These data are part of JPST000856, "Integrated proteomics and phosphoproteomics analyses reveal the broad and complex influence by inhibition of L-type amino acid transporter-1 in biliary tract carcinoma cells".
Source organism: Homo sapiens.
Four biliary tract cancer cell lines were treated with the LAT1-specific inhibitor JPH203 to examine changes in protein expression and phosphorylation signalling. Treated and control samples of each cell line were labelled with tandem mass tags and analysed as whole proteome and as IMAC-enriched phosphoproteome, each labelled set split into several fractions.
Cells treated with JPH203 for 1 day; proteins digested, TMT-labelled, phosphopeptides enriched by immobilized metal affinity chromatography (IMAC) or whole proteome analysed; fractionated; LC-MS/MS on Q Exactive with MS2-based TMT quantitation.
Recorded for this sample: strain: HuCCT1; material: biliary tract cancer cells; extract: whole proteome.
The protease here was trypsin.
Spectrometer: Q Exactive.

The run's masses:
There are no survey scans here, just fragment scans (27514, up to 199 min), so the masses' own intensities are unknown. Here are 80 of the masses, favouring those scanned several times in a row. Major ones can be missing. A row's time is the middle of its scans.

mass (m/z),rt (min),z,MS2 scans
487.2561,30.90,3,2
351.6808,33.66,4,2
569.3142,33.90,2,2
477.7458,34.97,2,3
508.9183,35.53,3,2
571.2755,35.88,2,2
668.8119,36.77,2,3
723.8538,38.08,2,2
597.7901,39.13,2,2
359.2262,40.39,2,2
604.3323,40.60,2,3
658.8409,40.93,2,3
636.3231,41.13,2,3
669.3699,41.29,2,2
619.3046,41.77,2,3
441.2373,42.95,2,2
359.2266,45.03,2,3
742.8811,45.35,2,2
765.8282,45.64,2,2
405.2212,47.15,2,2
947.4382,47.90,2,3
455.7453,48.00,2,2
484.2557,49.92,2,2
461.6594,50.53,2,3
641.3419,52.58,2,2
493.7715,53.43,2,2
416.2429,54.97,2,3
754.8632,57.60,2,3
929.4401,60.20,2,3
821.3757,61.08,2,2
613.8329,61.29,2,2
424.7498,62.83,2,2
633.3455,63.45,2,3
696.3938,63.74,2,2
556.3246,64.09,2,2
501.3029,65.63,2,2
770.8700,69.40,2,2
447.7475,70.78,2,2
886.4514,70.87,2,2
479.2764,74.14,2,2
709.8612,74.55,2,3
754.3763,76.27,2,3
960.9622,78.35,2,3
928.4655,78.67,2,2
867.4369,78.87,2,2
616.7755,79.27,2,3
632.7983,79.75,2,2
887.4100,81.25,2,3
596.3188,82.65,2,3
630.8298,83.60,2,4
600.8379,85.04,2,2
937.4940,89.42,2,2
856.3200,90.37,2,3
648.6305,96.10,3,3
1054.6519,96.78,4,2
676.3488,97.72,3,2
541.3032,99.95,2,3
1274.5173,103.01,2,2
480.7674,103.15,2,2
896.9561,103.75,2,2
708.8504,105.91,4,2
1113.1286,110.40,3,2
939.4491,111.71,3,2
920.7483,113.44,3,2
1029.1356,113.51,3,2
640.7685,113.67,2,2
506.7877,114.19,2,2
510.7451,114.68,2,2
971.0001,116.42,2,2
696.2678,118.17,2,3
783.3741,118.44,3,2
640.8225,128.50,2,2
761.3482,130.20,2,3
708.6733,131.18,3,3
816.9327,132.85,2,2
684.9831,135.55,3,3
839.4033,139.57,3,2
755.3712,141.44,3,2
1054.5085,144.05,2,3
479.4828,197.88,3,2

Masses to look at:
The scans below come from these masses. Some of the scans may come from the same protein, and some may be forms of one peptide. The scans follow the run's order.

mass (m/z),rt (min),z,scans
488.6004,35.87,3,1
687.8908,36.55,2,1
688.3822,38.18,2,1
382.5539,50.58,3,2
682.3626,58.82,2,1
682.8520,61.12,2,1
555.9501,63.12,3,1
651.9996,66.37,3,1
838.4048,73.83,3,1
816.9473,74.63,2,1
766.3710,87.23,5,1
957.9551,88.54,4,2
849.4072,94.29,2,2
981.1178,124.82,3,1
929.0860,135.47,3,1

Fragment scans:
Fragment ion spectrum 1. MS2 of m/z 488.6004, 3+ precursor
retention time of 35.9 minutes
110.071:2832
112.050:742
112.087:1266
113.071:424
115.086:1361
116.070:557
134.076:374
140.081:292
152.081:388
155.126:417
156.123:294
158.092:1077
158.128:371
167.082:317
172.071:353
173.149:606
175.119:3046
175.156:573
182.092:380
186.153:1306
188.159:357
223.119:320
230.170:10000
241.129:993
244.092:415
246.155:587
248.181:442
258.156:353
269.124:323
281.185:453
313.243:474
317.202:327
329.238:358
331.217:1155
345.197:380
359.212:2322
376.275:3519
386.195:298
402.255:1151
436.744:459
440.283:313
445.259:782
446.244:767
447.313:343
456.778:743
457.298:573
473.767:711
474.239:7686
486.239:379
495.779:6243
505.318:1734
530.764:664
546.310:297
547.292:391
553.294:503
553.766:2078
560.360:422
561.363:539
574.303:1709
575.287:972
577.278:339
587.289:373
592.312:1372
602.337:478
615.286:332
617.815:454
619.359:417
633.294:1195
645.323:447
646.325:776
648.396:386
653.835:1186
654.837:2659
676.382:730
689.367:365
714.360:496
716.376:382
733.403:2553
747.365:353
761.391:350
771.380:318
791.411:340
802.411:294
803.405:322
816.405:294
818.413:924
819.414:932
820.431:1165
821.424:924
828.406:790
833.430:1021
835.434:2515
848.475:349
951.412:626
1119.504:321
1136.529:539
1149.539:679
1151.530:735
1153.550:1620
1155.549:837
Marked peaks: y1 +K[TMT6plex] (376.275), y2 +E (505.318), y3 +N (619.359), y4 +G (676.382), y5 +G (733.403), y6^2 +R (445.259), y7^2 +T (495.779), y8^2 +D (553.294), b1 +[TMT6plex]-E (359.212), b2 +D (474.239), b3 +T (575.287), y3-NH3 (602.337), y5-NH3 (716.376), y6-NH3^2 (436.744), b4-NH3 (714.360), b5-NH3 (771.380), b5-NH3^2 (386.195), b6-NH3 (828.406), a1 (331.217), a2 (446.244), a3 (547.292), R-NH3 immonium (112.087), whole tag (230.170)
Proposed sequence: [TMT6plex]-EDTRGGNEK[TMT6plex] (very high)
Protein: Leucine-rich repeat flightless-interacting protein 1 (LRRFIP1, Q32MZ4)

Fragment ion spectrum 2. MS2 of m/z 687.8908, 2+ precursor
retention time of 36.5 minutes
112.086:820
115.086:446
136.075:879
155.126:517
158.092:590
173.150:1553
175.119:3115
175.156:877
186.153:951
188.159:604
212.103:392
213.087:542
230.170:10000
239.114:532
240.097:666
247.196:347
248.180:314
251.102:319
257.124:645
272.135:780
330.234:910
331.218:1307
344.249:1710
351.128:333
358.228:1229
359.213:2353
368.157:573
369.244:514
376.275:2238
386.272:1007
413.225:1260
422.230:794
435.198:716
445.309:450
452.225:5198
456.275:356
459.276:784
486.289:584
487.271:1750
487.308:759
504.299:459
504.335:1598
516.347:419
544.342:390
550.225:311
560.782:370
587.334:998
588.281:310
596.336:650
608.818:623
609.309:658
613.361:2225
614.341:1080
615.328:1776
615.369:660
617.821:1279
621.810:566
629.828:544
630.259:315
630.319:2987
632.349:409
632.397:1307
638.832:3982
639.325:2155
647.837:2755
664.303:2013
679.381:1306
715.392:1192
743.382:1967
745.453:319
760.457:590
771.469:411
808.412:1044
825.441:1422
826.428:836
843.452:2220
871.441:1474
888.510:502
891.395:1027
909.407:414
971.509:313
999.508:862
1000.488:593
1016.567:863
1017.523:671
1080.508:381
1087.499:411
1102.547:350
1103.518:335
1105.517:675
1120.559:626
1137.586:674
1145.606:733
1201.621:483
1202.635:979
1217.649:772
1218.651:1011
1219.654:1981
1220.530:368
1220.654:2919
Marked peaks: y1 +K[TMT6plex] (376.275), y2 +Q (504.335), y3 +Q (632.397), y4 +Q (760.457), y5 +Q (888.510), y6 +Q (1016.567), b1 +[TMT6plex]-Q[Deamidated] (359.213), b2 +Q (487.271), b3 +Q (615.328), b4 +Q (743.382), b5 +Q (871.441), b6 +Q (999.508), y2-NH3 (487.308), y3-NH3 (615.369), a1 (331.218), a2 (459.276), a3 (587.334), a4 (715.392), a5 (843.452), a6 (971.509), precursor-NH3^2 (679.381), whole tag (230.170)
Proposed sequence: [TMT6plex]-Q[Deamidated]QQQQQK[TMT6plex] (high); alternatively [TMT6plex]-QQ[Deamidated]QQQQK[TMT6plex] (very low)
Protein: GRB10-interacting GYF protein 2 (GIGYF2, Q6Y7W6) (or a close relative)

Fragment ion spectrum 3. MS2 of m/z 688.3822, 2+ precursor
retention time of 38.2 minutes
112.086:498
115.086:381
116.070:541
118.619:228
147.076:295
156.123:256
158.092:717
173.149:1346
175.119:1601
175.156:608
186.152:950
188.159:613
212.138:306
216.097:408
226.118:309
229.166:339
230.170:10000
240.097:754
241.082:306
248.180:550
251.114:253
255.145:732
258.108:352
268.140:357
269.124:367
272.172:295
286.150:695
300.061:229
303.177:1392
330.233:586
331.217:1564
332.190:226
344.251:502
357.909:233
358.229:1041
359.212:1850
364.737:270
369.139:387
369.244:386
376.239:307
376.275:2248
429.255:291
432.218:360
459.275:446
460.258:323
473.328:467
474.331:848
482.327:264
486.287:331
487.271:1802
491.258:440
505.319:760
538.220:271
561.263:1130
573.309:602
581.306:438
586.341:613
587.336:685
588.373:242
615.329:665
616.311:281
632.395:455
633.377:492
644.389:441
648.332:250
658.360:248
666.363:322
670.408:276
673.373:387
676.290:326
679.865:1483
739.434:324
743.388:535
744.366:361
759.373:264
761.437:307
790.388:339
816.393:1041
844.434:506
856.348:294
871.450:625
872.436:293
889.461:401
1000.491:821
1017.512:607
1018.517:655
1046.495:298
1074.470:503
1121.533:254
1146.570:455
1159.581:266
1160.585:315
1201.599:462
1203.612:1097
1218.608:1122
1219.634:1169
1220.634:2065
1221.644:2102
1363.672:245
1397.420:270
Marked peaks: y1 +K[TMT6plex] (376.275), y2 +Q[Deamidated] (505.319), y3 +Q (633.377), y4 +Q (761.437), b1 +[TMT6plex]-Q (358.229), b2 +Q[Deamidated] (487.271), b3 +Q (615.329), b4 +Q (743.388), b5 +Q (871.450), b6 +Q[Deamidated] (1000.491), a1 (330.233), a2 (459.275), a3 (587.336), precursor-NH3^2 (679.865), whole tag (230.170)
Proposed sequence: [TMT6plex]-QQ[Deamidated]QQQQ[Deamidated]K[TMT6plex] (low); alternatively [TMT6plex]-Q[Deamidated]QQQQQ[Deamidated]K[TMT6plex] (low); alternatively [TMT6plex]-QQQ[Deamidated]QQQ[Deamidated]K[TMT6plex] (very low)
Protein: GRB10-interacting GYF protein 2 (GIGYF2, Q6Y7W6) (or a close relative)

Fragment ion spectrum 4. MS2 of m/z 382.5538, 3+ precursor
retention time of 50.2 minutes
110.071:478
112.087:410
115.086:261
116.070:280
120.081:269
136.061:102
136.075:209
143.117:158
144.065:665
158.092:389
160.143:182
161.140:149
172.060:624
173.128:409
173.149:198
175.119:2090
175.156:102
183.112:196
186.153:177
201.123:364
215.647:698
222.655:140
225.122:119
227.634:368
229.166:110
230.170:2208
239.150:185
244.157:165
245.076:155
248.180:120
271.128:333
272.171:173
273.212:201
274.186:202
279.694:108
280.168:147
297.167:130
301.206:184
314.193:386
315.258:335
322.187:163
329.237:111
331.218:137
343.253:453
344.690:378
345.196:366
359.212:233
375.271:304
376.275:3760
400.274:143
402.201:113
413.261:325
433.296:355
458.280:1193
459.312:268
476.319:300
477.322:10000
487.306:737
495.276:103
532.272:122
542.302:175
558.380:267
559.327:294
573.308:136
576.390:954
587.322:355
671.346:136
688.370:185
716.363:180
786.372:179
Marked peaks: y1 +R (175.119), y2 +R (331.218), y3^2 +V (215.647), y4 +E (559.327), y4^2 (280.168), y5 +E (688.370), y5^2 (344.690), y6^2 +D (402.201), b1 +[TMT6plex]-I (343.253), b2 +D (458.280), b3 +E (587.322), b4 +E (716.363), y1-NH3 (158.092), y2-NH3 (314.193), y3-NH3 (413.261), y4-NH3 (542.302), y5-NH3 (671.346), y6-NH3 (786.372), a1 (315.258), R-NH3 immonium (112.087), whole tag (230.170)
Proposed sequence: [TMT6plex]-IDEEVRR (very high)
Protein: Double-strand break repair protein MRE11 (MRE11, P49959)

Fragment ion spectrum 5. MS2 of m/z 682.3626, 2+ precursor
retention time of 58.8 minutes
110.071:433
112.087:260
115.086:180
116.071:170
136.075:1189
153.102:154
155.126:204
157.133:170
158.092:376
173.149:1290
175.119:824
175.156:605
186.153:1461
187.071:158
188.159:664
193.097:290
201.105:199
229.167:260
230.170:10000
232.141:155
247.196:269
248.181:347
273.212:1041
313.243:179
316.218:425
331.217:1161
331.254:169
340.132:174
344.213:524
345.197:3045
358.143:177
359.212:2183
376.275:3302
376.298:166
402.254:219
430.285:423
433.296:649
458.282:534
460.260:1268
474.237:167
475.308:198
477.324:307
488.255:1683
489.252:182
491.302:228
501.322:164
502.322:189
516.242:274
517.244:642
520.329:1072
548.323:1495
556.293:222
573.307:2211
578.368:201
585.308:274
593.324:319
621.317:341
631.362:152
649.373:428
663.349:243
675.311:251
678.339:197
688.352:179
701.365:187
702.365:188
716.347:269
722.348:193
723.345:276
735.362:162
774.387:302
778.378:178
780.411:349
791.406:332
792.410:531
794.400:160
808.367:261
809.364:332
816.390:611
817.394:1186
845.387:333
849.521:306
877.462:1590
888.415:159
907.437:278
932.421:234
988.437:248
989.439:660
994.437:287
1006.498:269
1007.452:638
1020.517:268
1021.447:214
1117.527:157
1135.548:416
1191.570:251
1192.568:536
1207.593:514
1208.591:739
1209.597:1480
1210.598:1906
Marked peaks: y1 +K[TMT6plex] (376.275), y2 +D (491.302), y3 +G (548.323), y4 +D (663.349), y5 +Q (791.406), b1 +[TMT6plex]-D (345.197), b2 +L (458.282), b3 +D (573.307), b4 +Q (701.365), b5 +D (816.390), b7 +GD (988.437), y5-NH3 (774.387), a2 (430.285), whole tag (230.170)
Proposed sequence: [TMT6plex]-DLDQDGDK[TMT6plex] (high)
Protein: 45 kDa calcium-binding protein (SDF4, Q9BRK5)

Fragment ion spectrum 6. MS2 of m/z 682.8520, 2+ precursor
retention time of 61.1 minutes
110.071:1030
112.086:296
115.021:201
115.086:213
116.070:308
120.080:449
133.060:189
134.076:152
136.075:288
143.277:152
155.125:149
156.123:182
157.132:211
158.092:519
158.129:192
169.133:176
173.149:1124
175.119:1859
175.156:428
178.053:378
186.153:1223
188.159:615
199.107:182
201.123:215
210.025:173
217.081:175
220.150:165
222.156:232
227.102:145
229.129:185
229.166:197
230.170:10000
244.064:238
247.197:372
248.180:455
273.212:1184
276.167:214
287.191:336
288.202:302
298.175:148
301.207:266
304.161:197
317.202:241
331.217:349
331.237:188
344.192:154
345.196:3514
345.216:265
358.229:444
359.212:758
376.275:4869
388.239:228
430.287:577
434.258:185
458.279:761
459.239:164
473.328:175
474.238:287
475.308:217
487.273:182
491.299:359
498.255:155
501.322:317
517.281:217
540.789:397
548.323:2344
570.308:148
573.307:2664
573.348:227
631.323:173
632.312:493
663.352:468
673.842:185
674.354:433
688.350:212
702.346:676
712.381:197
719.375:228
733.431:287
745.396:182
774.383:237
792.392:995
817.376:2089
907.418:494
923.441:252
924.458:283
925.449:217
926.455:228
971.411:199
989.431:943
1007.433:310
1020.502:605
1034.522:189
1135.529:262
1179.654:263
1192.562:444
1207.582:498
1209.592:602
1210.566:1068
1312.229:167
Relative to scan 5, this peptide measures about 0.98 Da heavier. The peaks in common include that scan's b1, b2, b3, y1, y2, y3 and y4. Shifted by that mass: that scan's b4 to 702.346, b5 to 817.376, b7 to 989.431, y5 to 792.392.
Marked peaks: y1 +K[TMT6plex] (376.275), y2 +D (491.299), y3 +G (548.323), y4 +D (663.352), y5 +Q[Deamidated] (792.392), y6 +D (907.418), y7 +L (1020.502), b1 +[TMT6plex]-D (345.196), b2 +L (458.279), b3 +D (573.307), b4 +Q[Deamidated] (702.346), b5 +D (817.376), b7 +GD (989.431), y5-H2O (774.383), b7-H2O (971.411), a1 (317.202), a2 (430.287), a4 (674.354), precursor-H2O^2 (673.842), whole tag (230.170)
Proposed sequence: [TMT6plex]-DLDQ[Deamidated]DGDK[TMT6plex] (very high)
Protein: 45 kDa calcium-binding protein (SDF4, Q9BRK5)

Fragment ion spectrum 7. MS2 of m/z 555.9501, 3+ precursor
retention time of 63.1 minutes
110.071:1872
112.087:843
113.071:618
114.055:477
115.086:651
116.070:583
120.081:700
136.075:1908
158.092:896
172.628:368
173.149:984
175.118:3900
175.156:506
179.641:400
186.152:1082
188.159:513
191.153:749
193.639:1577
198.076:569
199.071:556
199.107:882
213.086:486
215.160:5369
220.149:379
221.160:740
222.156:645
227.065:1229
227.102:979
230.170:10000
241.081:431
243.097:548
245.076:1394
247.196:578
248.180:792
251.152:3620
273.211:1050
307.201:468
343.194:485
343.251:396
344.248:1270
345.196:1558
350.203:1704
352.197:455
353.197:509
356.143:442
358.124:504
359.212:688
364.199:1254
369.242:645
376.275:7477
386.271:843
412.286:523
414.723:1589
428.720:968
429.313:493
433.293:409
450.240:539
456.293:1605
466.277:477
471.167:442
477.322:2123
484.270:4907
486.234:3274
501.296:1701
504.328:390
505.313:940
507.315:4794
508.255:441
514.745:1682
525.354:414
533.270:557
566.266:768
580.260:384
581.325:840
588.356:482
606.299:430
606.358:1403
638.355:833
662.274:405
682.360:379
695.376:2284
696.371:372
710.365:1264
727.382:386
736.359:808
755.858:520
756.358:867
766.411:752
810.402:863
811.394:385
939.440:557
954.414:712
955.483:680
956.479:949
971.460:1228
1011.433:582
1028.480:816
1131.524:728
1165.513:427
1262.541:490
Marked peaks: y1 +K[TMT6plex] (376.275), y2 +M (507.315), y3 +M (638.355), y4 +G (695.376), y5 +D (810.402), y6 +E (939.440), b1 +[TMT6plex]-R (386.271), b1^2 (193.639), b2 +D (501.296), b2^2 (251.152), b4^2 +PE (364.199), b5^2 +E (428.720), b6 +D (971.460), b6^2 (486.234), b7 +G (1028.480), b7^2 (514.745), b8^2 +M (580.260), b2-NH3 (484.270), b3-NH3 (581.325), b4-NH3 (710.365), PEE internal (356.143), R-NH3 immonium (112.087), whole tag (230.170)
Proposed sequence: [TMT6plex]-RDPEEDGMMK[TMT6plex] (very high)
Protein: Cohesin subunit SA-2 (STAG2, Q8N3U4)

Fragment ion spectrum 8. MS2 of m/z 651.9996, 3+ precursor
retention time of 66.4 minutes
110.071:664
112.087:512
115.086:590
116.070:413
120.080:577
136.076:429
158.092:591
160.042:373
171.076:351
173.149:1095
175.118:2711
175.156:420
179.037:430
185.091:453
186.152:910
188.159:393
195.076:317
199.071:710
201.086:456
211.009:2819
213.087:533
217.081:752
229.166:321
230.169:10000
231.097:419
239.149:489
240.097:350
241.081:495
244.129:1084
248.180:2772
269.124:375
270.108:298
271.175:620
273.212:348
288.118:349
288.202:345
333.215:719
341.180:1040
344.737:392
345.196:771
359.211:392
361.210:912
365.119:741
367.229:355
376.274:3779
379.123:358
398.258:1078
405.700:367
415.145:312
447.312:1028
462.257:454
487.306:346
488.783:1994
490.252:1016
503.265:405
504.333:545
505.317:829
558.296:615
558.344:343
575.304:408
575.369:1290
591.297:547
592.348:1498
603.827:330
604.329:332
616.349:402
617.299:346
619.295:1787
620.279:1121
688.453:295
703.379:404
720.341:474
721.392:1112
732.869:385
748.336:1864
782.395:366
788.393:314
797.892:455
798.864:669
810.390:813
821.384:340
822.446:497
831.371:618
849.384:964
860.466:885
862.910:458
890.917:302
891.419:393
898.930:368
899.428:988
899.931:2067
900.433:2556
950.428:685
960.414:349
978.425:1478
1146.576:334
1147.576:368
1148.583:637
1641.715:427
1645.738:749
Marked peaks: y1 +K[TMT6plex] (376.274), y2 +E (505.317), y3 +S (592.348), y4 +E (721.392), y6^2 +VR (488.783), y8^2 +TE (603.827), y10^2 +EE (732.869), b1 +[TMT6plex]-M (361.210), b2 +E (490.252), b3 +E (619.295), b4 +E (748.336), b5 +T (849.384), b6 +E (978.425), b8^2 +VR (617.299), y2-H2O (487.306), y4-H2O (703.379), y5-NH3 (860.466), y11-H2O^2 (788.393), b5-H2O (831.371), b6-H2O (960.414), a1 (333.215), a2 (462.257), a3 (591.297), a4 (720.341), a5 (821.384), a6 (950.428), R-NH3 immonium (112.087), whole tag (230.169), y8^2 isotope (604.329)
Proposed sequence: [TMT6plex]-MEEETEVRESEK[TMT6plex] (very high)
Protein: Pinin (PNN, Q9H307)

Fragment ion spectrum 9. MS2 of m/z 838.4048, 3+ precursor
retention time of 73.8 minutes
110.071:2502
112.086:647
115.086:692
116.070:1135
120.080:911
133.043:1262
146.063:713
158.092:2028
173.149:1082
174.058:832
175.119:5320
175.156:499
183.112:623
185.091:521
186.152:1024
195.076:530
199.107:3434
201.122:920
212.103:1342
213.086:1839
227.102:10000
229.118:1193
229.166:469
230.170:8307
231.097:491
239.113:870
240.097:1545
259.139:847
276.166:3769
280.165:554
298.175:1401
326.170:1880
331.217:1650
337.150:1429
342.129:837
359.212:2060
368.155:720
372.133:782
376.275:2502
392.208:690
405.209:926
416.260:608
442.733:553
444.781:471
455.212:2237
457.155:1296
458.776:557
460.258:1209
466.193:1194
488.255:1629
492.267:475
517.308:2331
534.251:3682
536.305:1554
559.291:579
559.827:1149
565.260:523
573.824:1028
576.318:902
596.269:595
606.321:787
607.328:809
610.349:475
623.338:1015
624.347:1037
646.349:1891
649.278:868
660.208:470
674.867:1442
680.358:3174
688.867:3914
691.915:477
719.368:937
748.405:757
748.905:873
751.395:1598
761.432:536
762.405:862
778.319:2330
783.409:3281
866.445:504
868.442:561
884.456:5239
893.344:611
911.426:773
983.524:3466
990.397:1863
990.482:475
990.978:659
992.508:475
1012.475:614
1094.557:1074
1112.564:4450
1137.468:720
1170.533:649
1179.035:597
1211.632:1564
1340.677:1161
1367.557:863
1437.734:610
Marked peaks: y1 +R (175.119), y2 +T (276.166), y3 +E (405.209), y4 +E (534.251), y5 +D (649.278), y6 +E (778.319), y7 +D (893.344), y8 +P (990.397), y9 +F (1137.468), y11 +TE (1367.557), b1 +[TMT6plex]-E (359.212), b2 +E (488.255), b3 +A (559.291), b4^2 +K[TMT6plex] (458.776), b6^2 +TE (573.824), b7^2 +T (624.347), b8^2 +E (688.867), b9^2 +F (762.405), b11^2 +PD (868.442), b13^2 +ED (990.482), y1-NH3 (158.092), y2-NH3 (259.139), b8-NH3^2 (680.358), a1 (331.217), a2 (460.258), PDE internal (342.129), PDED internal (457.155), R-NH3 immonium (112.086), F immonium (120.080), whole tag (230.170), b13^2 isotope (990.978)
Proposed sequence: [TMT6plex]-EEAK[TMT6plex]TETEFPDEDEETR (very high)
Protein: RNA-binding protein 33 (RBM33, Q96EV2)

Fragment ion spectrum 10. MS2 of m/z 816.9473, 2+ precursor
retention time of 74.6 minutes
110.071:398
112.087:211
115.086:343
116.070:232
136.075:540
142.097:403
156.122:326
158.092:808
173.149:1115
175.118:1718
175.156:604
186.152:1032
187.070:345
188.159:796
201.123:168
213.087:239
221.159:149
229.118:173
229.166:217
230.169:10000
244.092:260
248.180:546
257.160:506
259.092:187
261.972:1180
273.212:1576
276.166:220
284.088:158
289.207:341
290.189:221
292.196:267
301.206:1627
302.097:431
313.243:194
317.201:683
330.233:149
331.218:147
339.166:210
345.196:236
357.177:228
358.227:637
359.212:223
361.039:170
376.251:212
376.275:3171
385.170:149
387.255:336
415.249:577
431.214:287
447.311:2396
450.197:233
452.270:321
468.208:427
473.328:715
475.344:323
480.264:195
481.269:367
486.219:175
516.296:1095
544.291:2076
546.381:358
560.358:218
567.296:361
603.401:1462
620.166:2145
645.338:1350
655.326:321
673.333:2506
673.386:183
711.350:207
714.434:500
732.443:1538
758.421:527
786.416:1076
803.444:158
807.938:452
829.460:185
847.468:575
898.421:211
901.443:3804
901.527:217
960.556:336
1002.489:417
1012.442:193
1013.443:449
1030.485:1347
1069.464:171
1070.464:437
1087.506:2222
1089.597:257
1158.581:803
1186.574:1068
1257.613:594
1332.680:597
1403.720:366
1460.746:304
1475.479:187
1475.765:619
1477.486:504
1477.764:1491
Marked peaks: y1 +K[TMT6plex] (376.275), y2 +A (447.311), y3 +V (546.381), y4 +G (603.401), y5 +E (732.443), y6 +D (847.468), y7 +L (960.556), y8 +E (1089.597), y11 +GGE (1332.680), b1 +[TMT6plex]-A (301.206), b2 +G (358.227), b3 +G (415.249), b4 +E (544.291), b5 +E (673.333), b6 +L (786.416), b7 +D (901.443), b8 +E (1030.485), b9 +G (1087.506), b10 +V (1186.574), b11 +A (1257.613), y5-H2O (714.434), y6-H2O (829.460), b5-H2O (655.326), a1 (273.212), a2 (330.233), a3 (387.255), a4 (516.296), a5 (645.338), a6 (758.421), a8 (1002.489), a10 (1158.581), precursor-H2O^2 (807.938), GE internal (187.070), LD-CO internal (201.123), LD internal (229.118), GGE internal (244.092), EE internal (259.092), DEG-H2O internal (284.088), DEG internal (302.097), EGVA internal (357.177), whole tag (230.169)
Proposed sequence: [TMT6plex]-AGGEELDEGVAK[TMT6plex] (very high)
Protein: Leucine-rich repeat flightless-interacting protein 1 (LRRFIP1, Q32MZ4)

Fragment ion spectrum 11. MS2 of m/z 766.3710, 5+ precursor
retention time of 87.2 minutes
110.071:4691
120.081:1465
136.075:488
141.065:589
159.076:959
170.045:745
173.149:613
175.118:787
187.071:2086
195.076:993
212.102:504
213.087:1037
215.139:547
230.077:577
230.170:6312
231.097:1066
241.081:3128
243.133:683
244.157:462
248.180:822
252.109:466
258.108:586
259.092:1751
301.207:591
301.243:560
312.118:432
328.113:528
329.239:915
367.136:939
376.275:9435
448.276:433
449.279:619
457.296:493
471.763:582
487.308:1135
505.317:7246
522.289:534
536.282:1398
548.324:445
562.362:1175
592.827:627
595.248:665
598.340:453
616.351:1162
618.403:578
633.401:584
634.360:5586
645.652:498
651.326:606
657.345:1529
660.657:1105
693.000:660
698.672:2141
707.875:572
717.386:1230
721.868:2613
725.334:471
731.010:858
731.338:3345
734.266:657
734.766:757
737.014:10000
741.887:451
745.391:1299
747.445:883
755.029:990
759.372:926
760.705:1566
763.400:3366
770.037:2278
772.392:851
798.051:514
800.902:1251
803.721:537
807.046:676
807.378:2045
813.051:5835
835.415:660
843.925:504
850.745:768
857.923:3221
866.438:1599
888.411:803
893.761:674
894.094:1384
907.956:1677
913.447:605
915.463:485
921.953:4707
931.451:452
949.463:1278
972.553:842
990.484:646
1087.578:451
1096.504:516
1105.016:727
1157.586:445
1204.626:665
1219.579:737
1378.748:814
Marked peaks: y1 +K[TMT6plex] (376.275), y2 +E (505.317), y3 +E (634.360), y4 +E (763.400), y6 +GE (949.463), b1 +[TMT6plex]-V (329.239), b6^2 (471.763), b7^2 +E (536.282), b8^2 +L (592.827), b9^2 +E (657.345), b10^2 +E (721.868), b11^2 +T (772.392), b12^2 +G (800.902), b13^2 +N (857.923), b14^2 +Q (921.953), b15^2 +H (990.484), b15^3 (660.657), b16^3 +N (698.672), b17^2 +D (1105.016), b17^3 (737.014), b18^3 +V (770.037), b19^3 +E (813.051), b20^3 +I (850.745), b21^3 +E (893.761), y2-H2O (487.308), y2-H2O^2 (244.157), y3-H2O (616.351), y4-H2O (745.391), y6-H2O (931.451), b14-NH3^2 (913.447), b17-NH3^2 (1096.504), a1 (301.243), TG-H2O internal (141.065), TG internal (159.076), GE internal (187.071), ET-H2O internal (213.087), EL-CO internal (215.139), ND internal (230.077), ET internal (231.097), EE-H2O internal (241.081), EL internal (243.133), HN internal (252.109), EAG internal (258.108), EE internal (259.092), HND internal (367.136), H immonium (110.071), whole tag (230.170), b21^3 isotope (894.094)
Proposed sequence: [TMT6plex]-VAQREEELEETGNQHNDVEIEEAGEEEEK[TMT6plex] (very high)
Protein: Pinin (PNN, Q9H307)

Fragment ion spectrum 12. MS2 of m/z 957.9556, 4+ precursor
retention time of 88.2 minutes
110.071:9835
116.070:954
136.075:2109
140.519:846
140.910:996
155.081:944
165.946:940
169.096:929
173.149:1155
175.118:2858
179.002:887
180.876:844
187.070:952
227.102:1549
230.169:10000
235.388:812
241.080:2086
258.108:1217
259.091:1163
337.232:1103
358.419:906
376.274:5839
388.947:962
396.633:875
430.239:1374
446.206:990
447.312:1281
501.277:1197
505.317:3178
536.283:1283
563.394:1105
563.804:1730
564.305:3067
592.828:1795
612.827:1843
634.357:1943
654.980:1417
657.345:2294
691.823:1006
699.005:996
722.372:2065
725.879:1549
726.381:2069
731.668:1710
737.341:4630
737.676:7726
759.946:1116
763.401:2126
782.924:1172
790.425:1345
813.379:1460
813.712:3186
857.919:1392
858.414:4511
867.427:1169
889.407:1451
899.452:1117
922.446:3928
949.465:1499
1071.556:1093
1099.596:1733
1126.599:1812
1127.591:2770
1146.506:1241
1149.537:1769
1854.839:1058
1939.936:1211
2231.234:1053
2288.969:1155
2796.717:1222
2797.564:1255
Relative to scan 11, the neutral mass is about 0.97 Da heavier. Recurring here: that scan's b7^2, b8^2, b9^2, y1, y2, y3, y4 and y6. Moved by the same mass, divided by the ion's charge: scan 11's b13^2 to 858.414, b14^2 to 922.446, b16^3 to 699.005, b17^3 to 737.341, b19^3 to 813.379.
Marked peaks: y1 +K[TMT6plex] (376.274), y2 +E (505.317), y3 +E (634.357), y4 +E (763.401), y6 +GE (949.465), y8 +EA (1149.537), b7 (1071.556), b7^2 (536.283), b8^2 +L (592.828), b9^2 +E (657.345), b13^2 (858.414), b14^2 +Q (922.446), b16^3 +HN (699.005), b17^3 +D (737.341), b19^3 +VE (813.379), EAG internal (258.108), H immonium (110.071), whole tag (230.169), b17^3 isotope (737.676), b19^3 isotope (813.712)
Proposed sequence: [TMT6plex]-VAQREEELEETGN[Deamidated]QHNDVEIEEAGEEEEK[TMT6plex] (moderate); alternatively [TMT6plex]-VAQREEELEETGNQ[Deamidated]HNDVEIEEAGEEEEK[TMT6plex] (very low)
Protein: Pinin (PNN, Q9H307)

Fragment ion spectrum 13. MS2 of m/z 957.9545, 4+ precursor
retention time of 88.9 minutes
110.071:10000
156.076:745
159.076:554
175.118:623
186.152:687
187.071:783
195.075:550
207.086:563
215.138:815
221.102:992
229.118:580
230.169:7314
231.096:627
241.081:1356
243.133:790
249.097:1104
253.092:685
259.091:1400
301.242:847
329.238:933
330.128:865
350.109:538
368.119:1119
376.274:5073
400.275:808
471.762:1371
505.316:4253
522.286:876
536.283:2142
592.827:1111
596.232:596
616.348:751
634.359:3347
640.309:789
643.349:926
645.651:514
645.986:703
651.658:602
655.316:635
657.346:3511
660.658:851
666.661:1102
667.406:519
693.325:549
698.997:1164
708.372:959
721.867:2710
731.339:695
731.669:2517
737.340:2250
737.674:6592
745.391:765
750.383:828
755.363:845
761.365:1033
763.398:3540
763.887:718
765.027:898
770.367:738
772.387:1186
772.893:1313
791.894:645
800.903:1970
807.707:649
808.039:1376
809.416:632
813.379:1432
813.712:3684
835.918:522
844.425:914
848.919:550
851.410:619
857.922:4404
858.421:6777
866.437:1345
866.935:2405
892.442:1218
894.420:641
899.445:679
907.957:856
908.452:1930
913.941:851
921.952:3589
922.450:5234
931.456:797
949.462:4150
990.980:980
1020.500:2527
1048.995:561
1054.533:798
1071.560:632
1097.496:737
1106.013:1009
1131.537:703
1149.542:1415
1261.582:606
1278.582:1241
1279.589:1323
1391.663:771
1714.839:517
Marked peaks: y1 +K[TMT6plex] (376.274), y2 +E (505.316), y3 +E (634.359), y4 +E (763.398), y5 +E (892.442), y6 +G (949.462), y7 +A (1020.500), y8 +E (1149.542), y9 +E (1278.582), y10 +I (1391.663), b1 +[TMT6plex]-V (329.238), b2 +A (400.275), b6^2 (471.762), b7 +E (1071.560), b7^2 (536.283), b8^2 +L (592.827), b9^2 +E (657.346), b10^2 +E (721.867), b11^2 +T (772.387), b12^2 +G (800.903), b13 +N (1714.839), b13^2 (857.922), b14^2 +Q (921.952), b15^3 +H (660.658), b16^3 +N[Deamidated] (698.997), b17^3 +D (737.340), b18^3 +V (770.367), b19^3 +E (813.379), y3-H2O (616.348), y4-H2O (745.391), y6-H2O (931.456), y8-H2O (1131.537), b4-NH3 (667.406), b7-NH3 (1054.533), b12-H2O^2 (791.894), b13-H2O^2 (848.919), a1 (301.242), TG internal (159.076), GE internal (187.071), EL-CO internal (215.138), VE internal (229.118), ET internal (231.096), EE-H2O internal (241.081), EL internal (243.133), HN[Deamidated] internal (253.092), EE internal (259.091), N[Deamidated]DV internal (330.128), HN[Deamidated]D internal (368.119), H immonium (110.071), whole tag (230.169), b11^2 isotope (772.893), b19^3 isotope (813.712), b13^2 isotope (858.421), b14^2 isotope (922.450), y9 isotope (1279.589)
Proposed sequence: [TMT6plex]-VAQREEELEETGNQHN[Deamidated]DVEIEEAGEEEEK[TMT6plex] (low); alternatively [TMT6plex]-VAQREEELEETGNQ[Deamidated]HNDVEIEEAGEEEEK[TMT6plex] (very low); alternatively [TMT6plex]-VAQREEELEETGNQHNDVEIEEAGEEEEK[TMT6plex] with an M+1 precursor (very low); alternatively [TMT6plex]-VAQREEELEETGN[Deamidated]QHNDVEIEEAGEEEEK[TMT6plex] (very low)
Protein: Pinin (PNN, Q9H307)

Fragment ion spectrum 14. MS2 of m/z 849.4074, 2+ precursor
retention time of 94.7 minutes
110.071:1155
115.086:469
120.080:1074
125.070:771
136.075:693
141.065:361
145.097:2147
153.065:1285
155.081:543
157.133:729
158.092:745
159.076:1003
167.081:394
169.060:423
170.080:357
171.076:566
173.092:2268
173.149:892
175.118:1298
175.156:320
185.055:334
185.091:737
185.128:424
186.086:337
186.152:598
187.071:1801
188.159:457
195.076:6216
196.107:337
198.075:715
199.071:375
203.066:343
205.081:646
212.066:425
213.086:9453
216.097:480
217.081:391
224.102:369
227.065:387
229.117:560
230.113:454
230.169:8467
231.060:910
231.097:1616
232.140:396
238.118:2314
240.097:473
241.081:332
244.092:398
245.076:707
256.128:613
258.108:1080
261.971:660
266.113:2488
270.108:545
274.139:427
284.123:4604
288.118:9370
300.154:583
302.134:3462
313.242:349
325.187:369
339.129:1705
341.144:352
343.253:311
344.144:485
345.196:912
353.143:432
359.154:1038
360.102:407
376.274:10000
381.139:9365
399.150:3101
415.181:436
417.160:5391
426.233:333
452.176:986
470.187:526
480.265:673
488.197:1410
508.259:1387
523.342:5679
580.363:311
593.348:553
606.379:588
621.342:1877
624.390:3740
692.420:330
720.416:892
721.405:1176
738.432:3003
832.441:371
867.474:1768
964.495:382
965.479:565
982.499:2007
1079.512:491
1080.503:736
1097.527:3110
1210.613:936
Marked peaks: y1 +K[TMT6plex] (376.274), y2 +F (523.342), y3 +T (624.390), y4 +N (738.432), y5 +E (867.474), y6 +D (982.499), y7 +D (1097.527), y8 +L (1210.613), b2 +[Acetyl]-ST (231.097), b3 +A (302.134), b4 +D (417.160), b5 +A (488.197), y3-H2O (606.379), y4-H2O (720.416), y4-NH3 (721.405), y6-H2O (964.495), y6-NH3 (965.479), y7-H2O (1079.512), y7-NH3 (1080.503), b2-H2O (213.086), b3-H2O (284.123), b4-H2O (399.150), b5-H2O (470.187), a3 (274.139), TA-CO internal (145.097), TA-H2O internal (155.081), AL-CO internal (157.133), AD-CO internal (159.076), TA internal (173.092), AL internal (185.128), AD internal (187.071), DD-CO internal (203.066), NT internal (216.097), DE-CO internal (217.081), DE-H2O internal (227.065), LD internal (229.117), DD internal (231.060), EN internal (244.092), DE internal (245.076), ADA internal (258.108), TAD-H2O internal (270.108), TAD internal (288.118), DAL internal (300.154), LDD internal (344.144), TADA internal (359.154), DDE internal (360.102), DALD internal (415.181), F immonium (120.080), whole tag (230.169)
Proposed sequence: [Acetyl]-STADALDDENTFK[TMT6plex] (very high)
Protein: Double-strand break repair protein MRE11 (MRE11, P49959)

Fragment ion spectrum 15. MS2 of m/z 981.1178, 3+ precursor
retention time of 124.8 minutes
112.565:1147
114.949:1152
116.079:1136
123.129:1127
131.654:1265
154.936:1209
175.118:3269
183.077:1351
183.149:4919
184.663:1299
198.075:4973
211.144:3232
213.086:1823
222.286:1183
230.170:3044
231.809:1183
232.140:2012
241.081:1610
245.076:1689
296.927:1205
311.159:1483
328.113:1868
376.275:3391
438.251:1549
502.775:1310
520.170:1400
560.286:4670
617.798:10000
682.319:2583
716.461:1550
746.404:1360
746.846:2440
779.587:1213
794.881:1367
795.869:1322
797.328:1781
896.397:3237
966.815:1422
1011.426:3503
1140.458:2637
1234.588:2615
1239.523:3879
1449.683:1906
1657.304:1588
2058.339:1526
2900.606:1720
Marked peaks: y1 +R (175.118), y2 +G (232.140), y7 (797.328), y8 +V (896.397), y9 +D (1011.426), y10 +E (1140.458), y11 +V (1239.523), y13 +PI (1449.683), b6^2 (438.251), b7^2 +E (502.775), b8^2 +D (560.286), b9 +D (1234.588), b9^2 (617.798), b10^2 +E (682.319), b11^2 +E (746.846), PI-CO internal (183.149), PI internal (211.144), ED internal (245.076), whole tag (230.170)
Proposed sequence: [TMT6plex]-RGTSLMEDDEEPIVEDVMMSSEGR (very high)
Protein: Cohesin subunit SA-2 (STAG2, Q8N3U4)

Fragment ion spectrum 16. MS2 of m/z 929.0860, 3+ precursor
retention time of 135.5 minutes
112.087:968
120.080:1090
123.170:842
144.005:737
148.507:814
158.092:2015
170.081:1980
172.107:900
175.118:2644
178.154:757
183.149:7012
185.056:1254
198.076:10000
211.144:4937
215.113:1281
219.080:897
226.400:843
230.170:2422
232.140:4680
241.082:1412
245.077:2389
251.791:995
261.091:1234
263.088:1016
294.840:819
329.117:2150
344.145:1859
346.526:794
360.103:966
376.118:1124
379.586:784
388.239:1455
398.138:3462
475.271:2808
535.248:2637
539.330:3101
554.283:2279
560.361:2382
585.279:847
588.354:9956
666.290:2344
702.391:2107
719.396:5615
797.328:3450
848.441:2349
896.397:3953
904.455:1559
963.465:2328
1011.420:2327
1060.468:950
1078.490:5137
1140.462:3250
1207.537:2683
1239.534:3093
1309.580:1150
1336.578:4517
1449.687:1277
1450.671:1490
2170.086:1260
Against scan 15, the neutral mass is about 156.10 Da lighter. Shared peaks include that scan's y1, y2, y7, y8, y9, y10 and y11. Shifted by that mass: scan 15's b9 to 1078.490 (b8 here).
Marked peaks: y1 +R (175.118), y2 +G (232.140), y5 +SSE (535.248), y6 +M (666.290), y7 +M (797.328), y8 +V (896.397), y9 +D (1011.420), y10 +E (1140.462), y11 +V (1239.534), b2 +[TMT6plex]-GT (388.239), b3 +S (475.271), b4 +L (588.354), b5 +M (719.396), b6 +E (848.441), b7 +D (963.465), b8 +D (1078.490), b9 +E (1207.537), b10 +E (1336.578), y1-NH3 (158.092), y2-NH3 (215.113), a4 (560.361), PI-CO internal (183.149), PI internal (211.144), MS internal (219.080), ED internal (245.077), ME internal (261.091), MM internal (263.088), VED internal (344.145), EDD internal (360.103), MED internal (376.118), PIVED internal (554.283), R-NH3 immonium (112.087), whole tag (230.170)
Proposed sequence: [TMT6plex]-GTSLMEDDEEPIVEDVMMSSEGR (very high)
Protein: Cohesin subunit SA-2 (STAG2, Q8N3U4)

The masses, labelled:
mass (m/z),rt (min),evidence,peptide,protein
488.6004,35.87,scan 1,[TMT6plex]-EDTRGGNEK[TMT6plex],LRRFIP1
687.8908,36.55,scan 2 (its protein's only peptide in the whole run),[TMT6plex]-Q[Deamidated]QQQQQK[TMT6plex] (site uncertain),GIGYF2 (or a close relative) (rests on one peptide)
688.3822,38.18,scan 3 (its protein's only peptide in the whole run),[TMT6plex]-QQ[Deamidated]QQQQ[Deamidated]K[TMT6plex] (site uncertain),GIGYF2 (or a close relative) (rests on one peptide)
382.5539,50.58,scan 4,[TMT6plex]-IDEEVRR,MRE11
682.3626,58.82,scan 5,[TMT6plex]-DLDQDGDK[TMT6plex],SDF4
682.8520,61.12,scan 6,[TMT6plex]-DLDQ[Deamidated]DGDK[TMT6plex],SDF4
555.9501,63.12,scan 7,[TMT6plex]-RDPEEDGMMK[TMT6plex],STAG2
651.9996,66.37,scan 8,[TMT6plex]-MEEETEVRESEK[TMT6plex],PNN
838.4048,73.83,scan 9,[TMT6plex]-EEAK[TMT6plex]TETEFPDEDEETR,RBM33
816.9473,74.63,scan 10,[TMT6plex]-AGGEELDEGVAK[TMT6plex],LRRFIP1
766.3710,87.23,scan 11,[TMT6plex]-VAQREEELEETGNQHNDVEIEEAGEEEEK[TMT6plex],PNN
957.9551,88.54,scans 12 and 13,[TMT6plex]-VAQREEELEETGN[Deamidated]QHNDVEIEEAGEEEEK[TMT6plex] (site uncertain),PNN
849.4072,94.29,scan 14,[Acetyl]-STADALDDENTFK[TMT6plex],MRE11
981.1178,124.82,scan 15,[TMT6plex]-RGTSLMEDDEEPIVEDVMMSSEGR,STAG2
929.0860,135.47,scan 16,[TMT6plex]-GTSLMEDDEEPIVEDVMMSSEGR,STAG2

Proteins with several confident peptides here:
- Scans 1 and 10: 2 peptides of Leucine-rich repeat flightless-interacting protein 1 (LRRFIP1, Q32MZ4). These scans cover residues 691-702 and 790-798 of its 808 residues.
- Scans 4 and 14: 2 peptides of Double-strand break repair protein MRE11 (MRE11, P49959). These scans cover residues 2-14 and 497-503 of its 708 residues.
- Scans 7, 15 and 16: 3 peptides of Cohesin subunit SA-2 (STAG2, Q8N3U4). These scans cover residues 440-449 and 1158-1181 of its 1231 residues.
- Scans 8, 11, 12 and 13: 2 peptides of Pinin (PNN, Q9H307). These scans cover residues 312-340 and 366-377 of its 717 residues.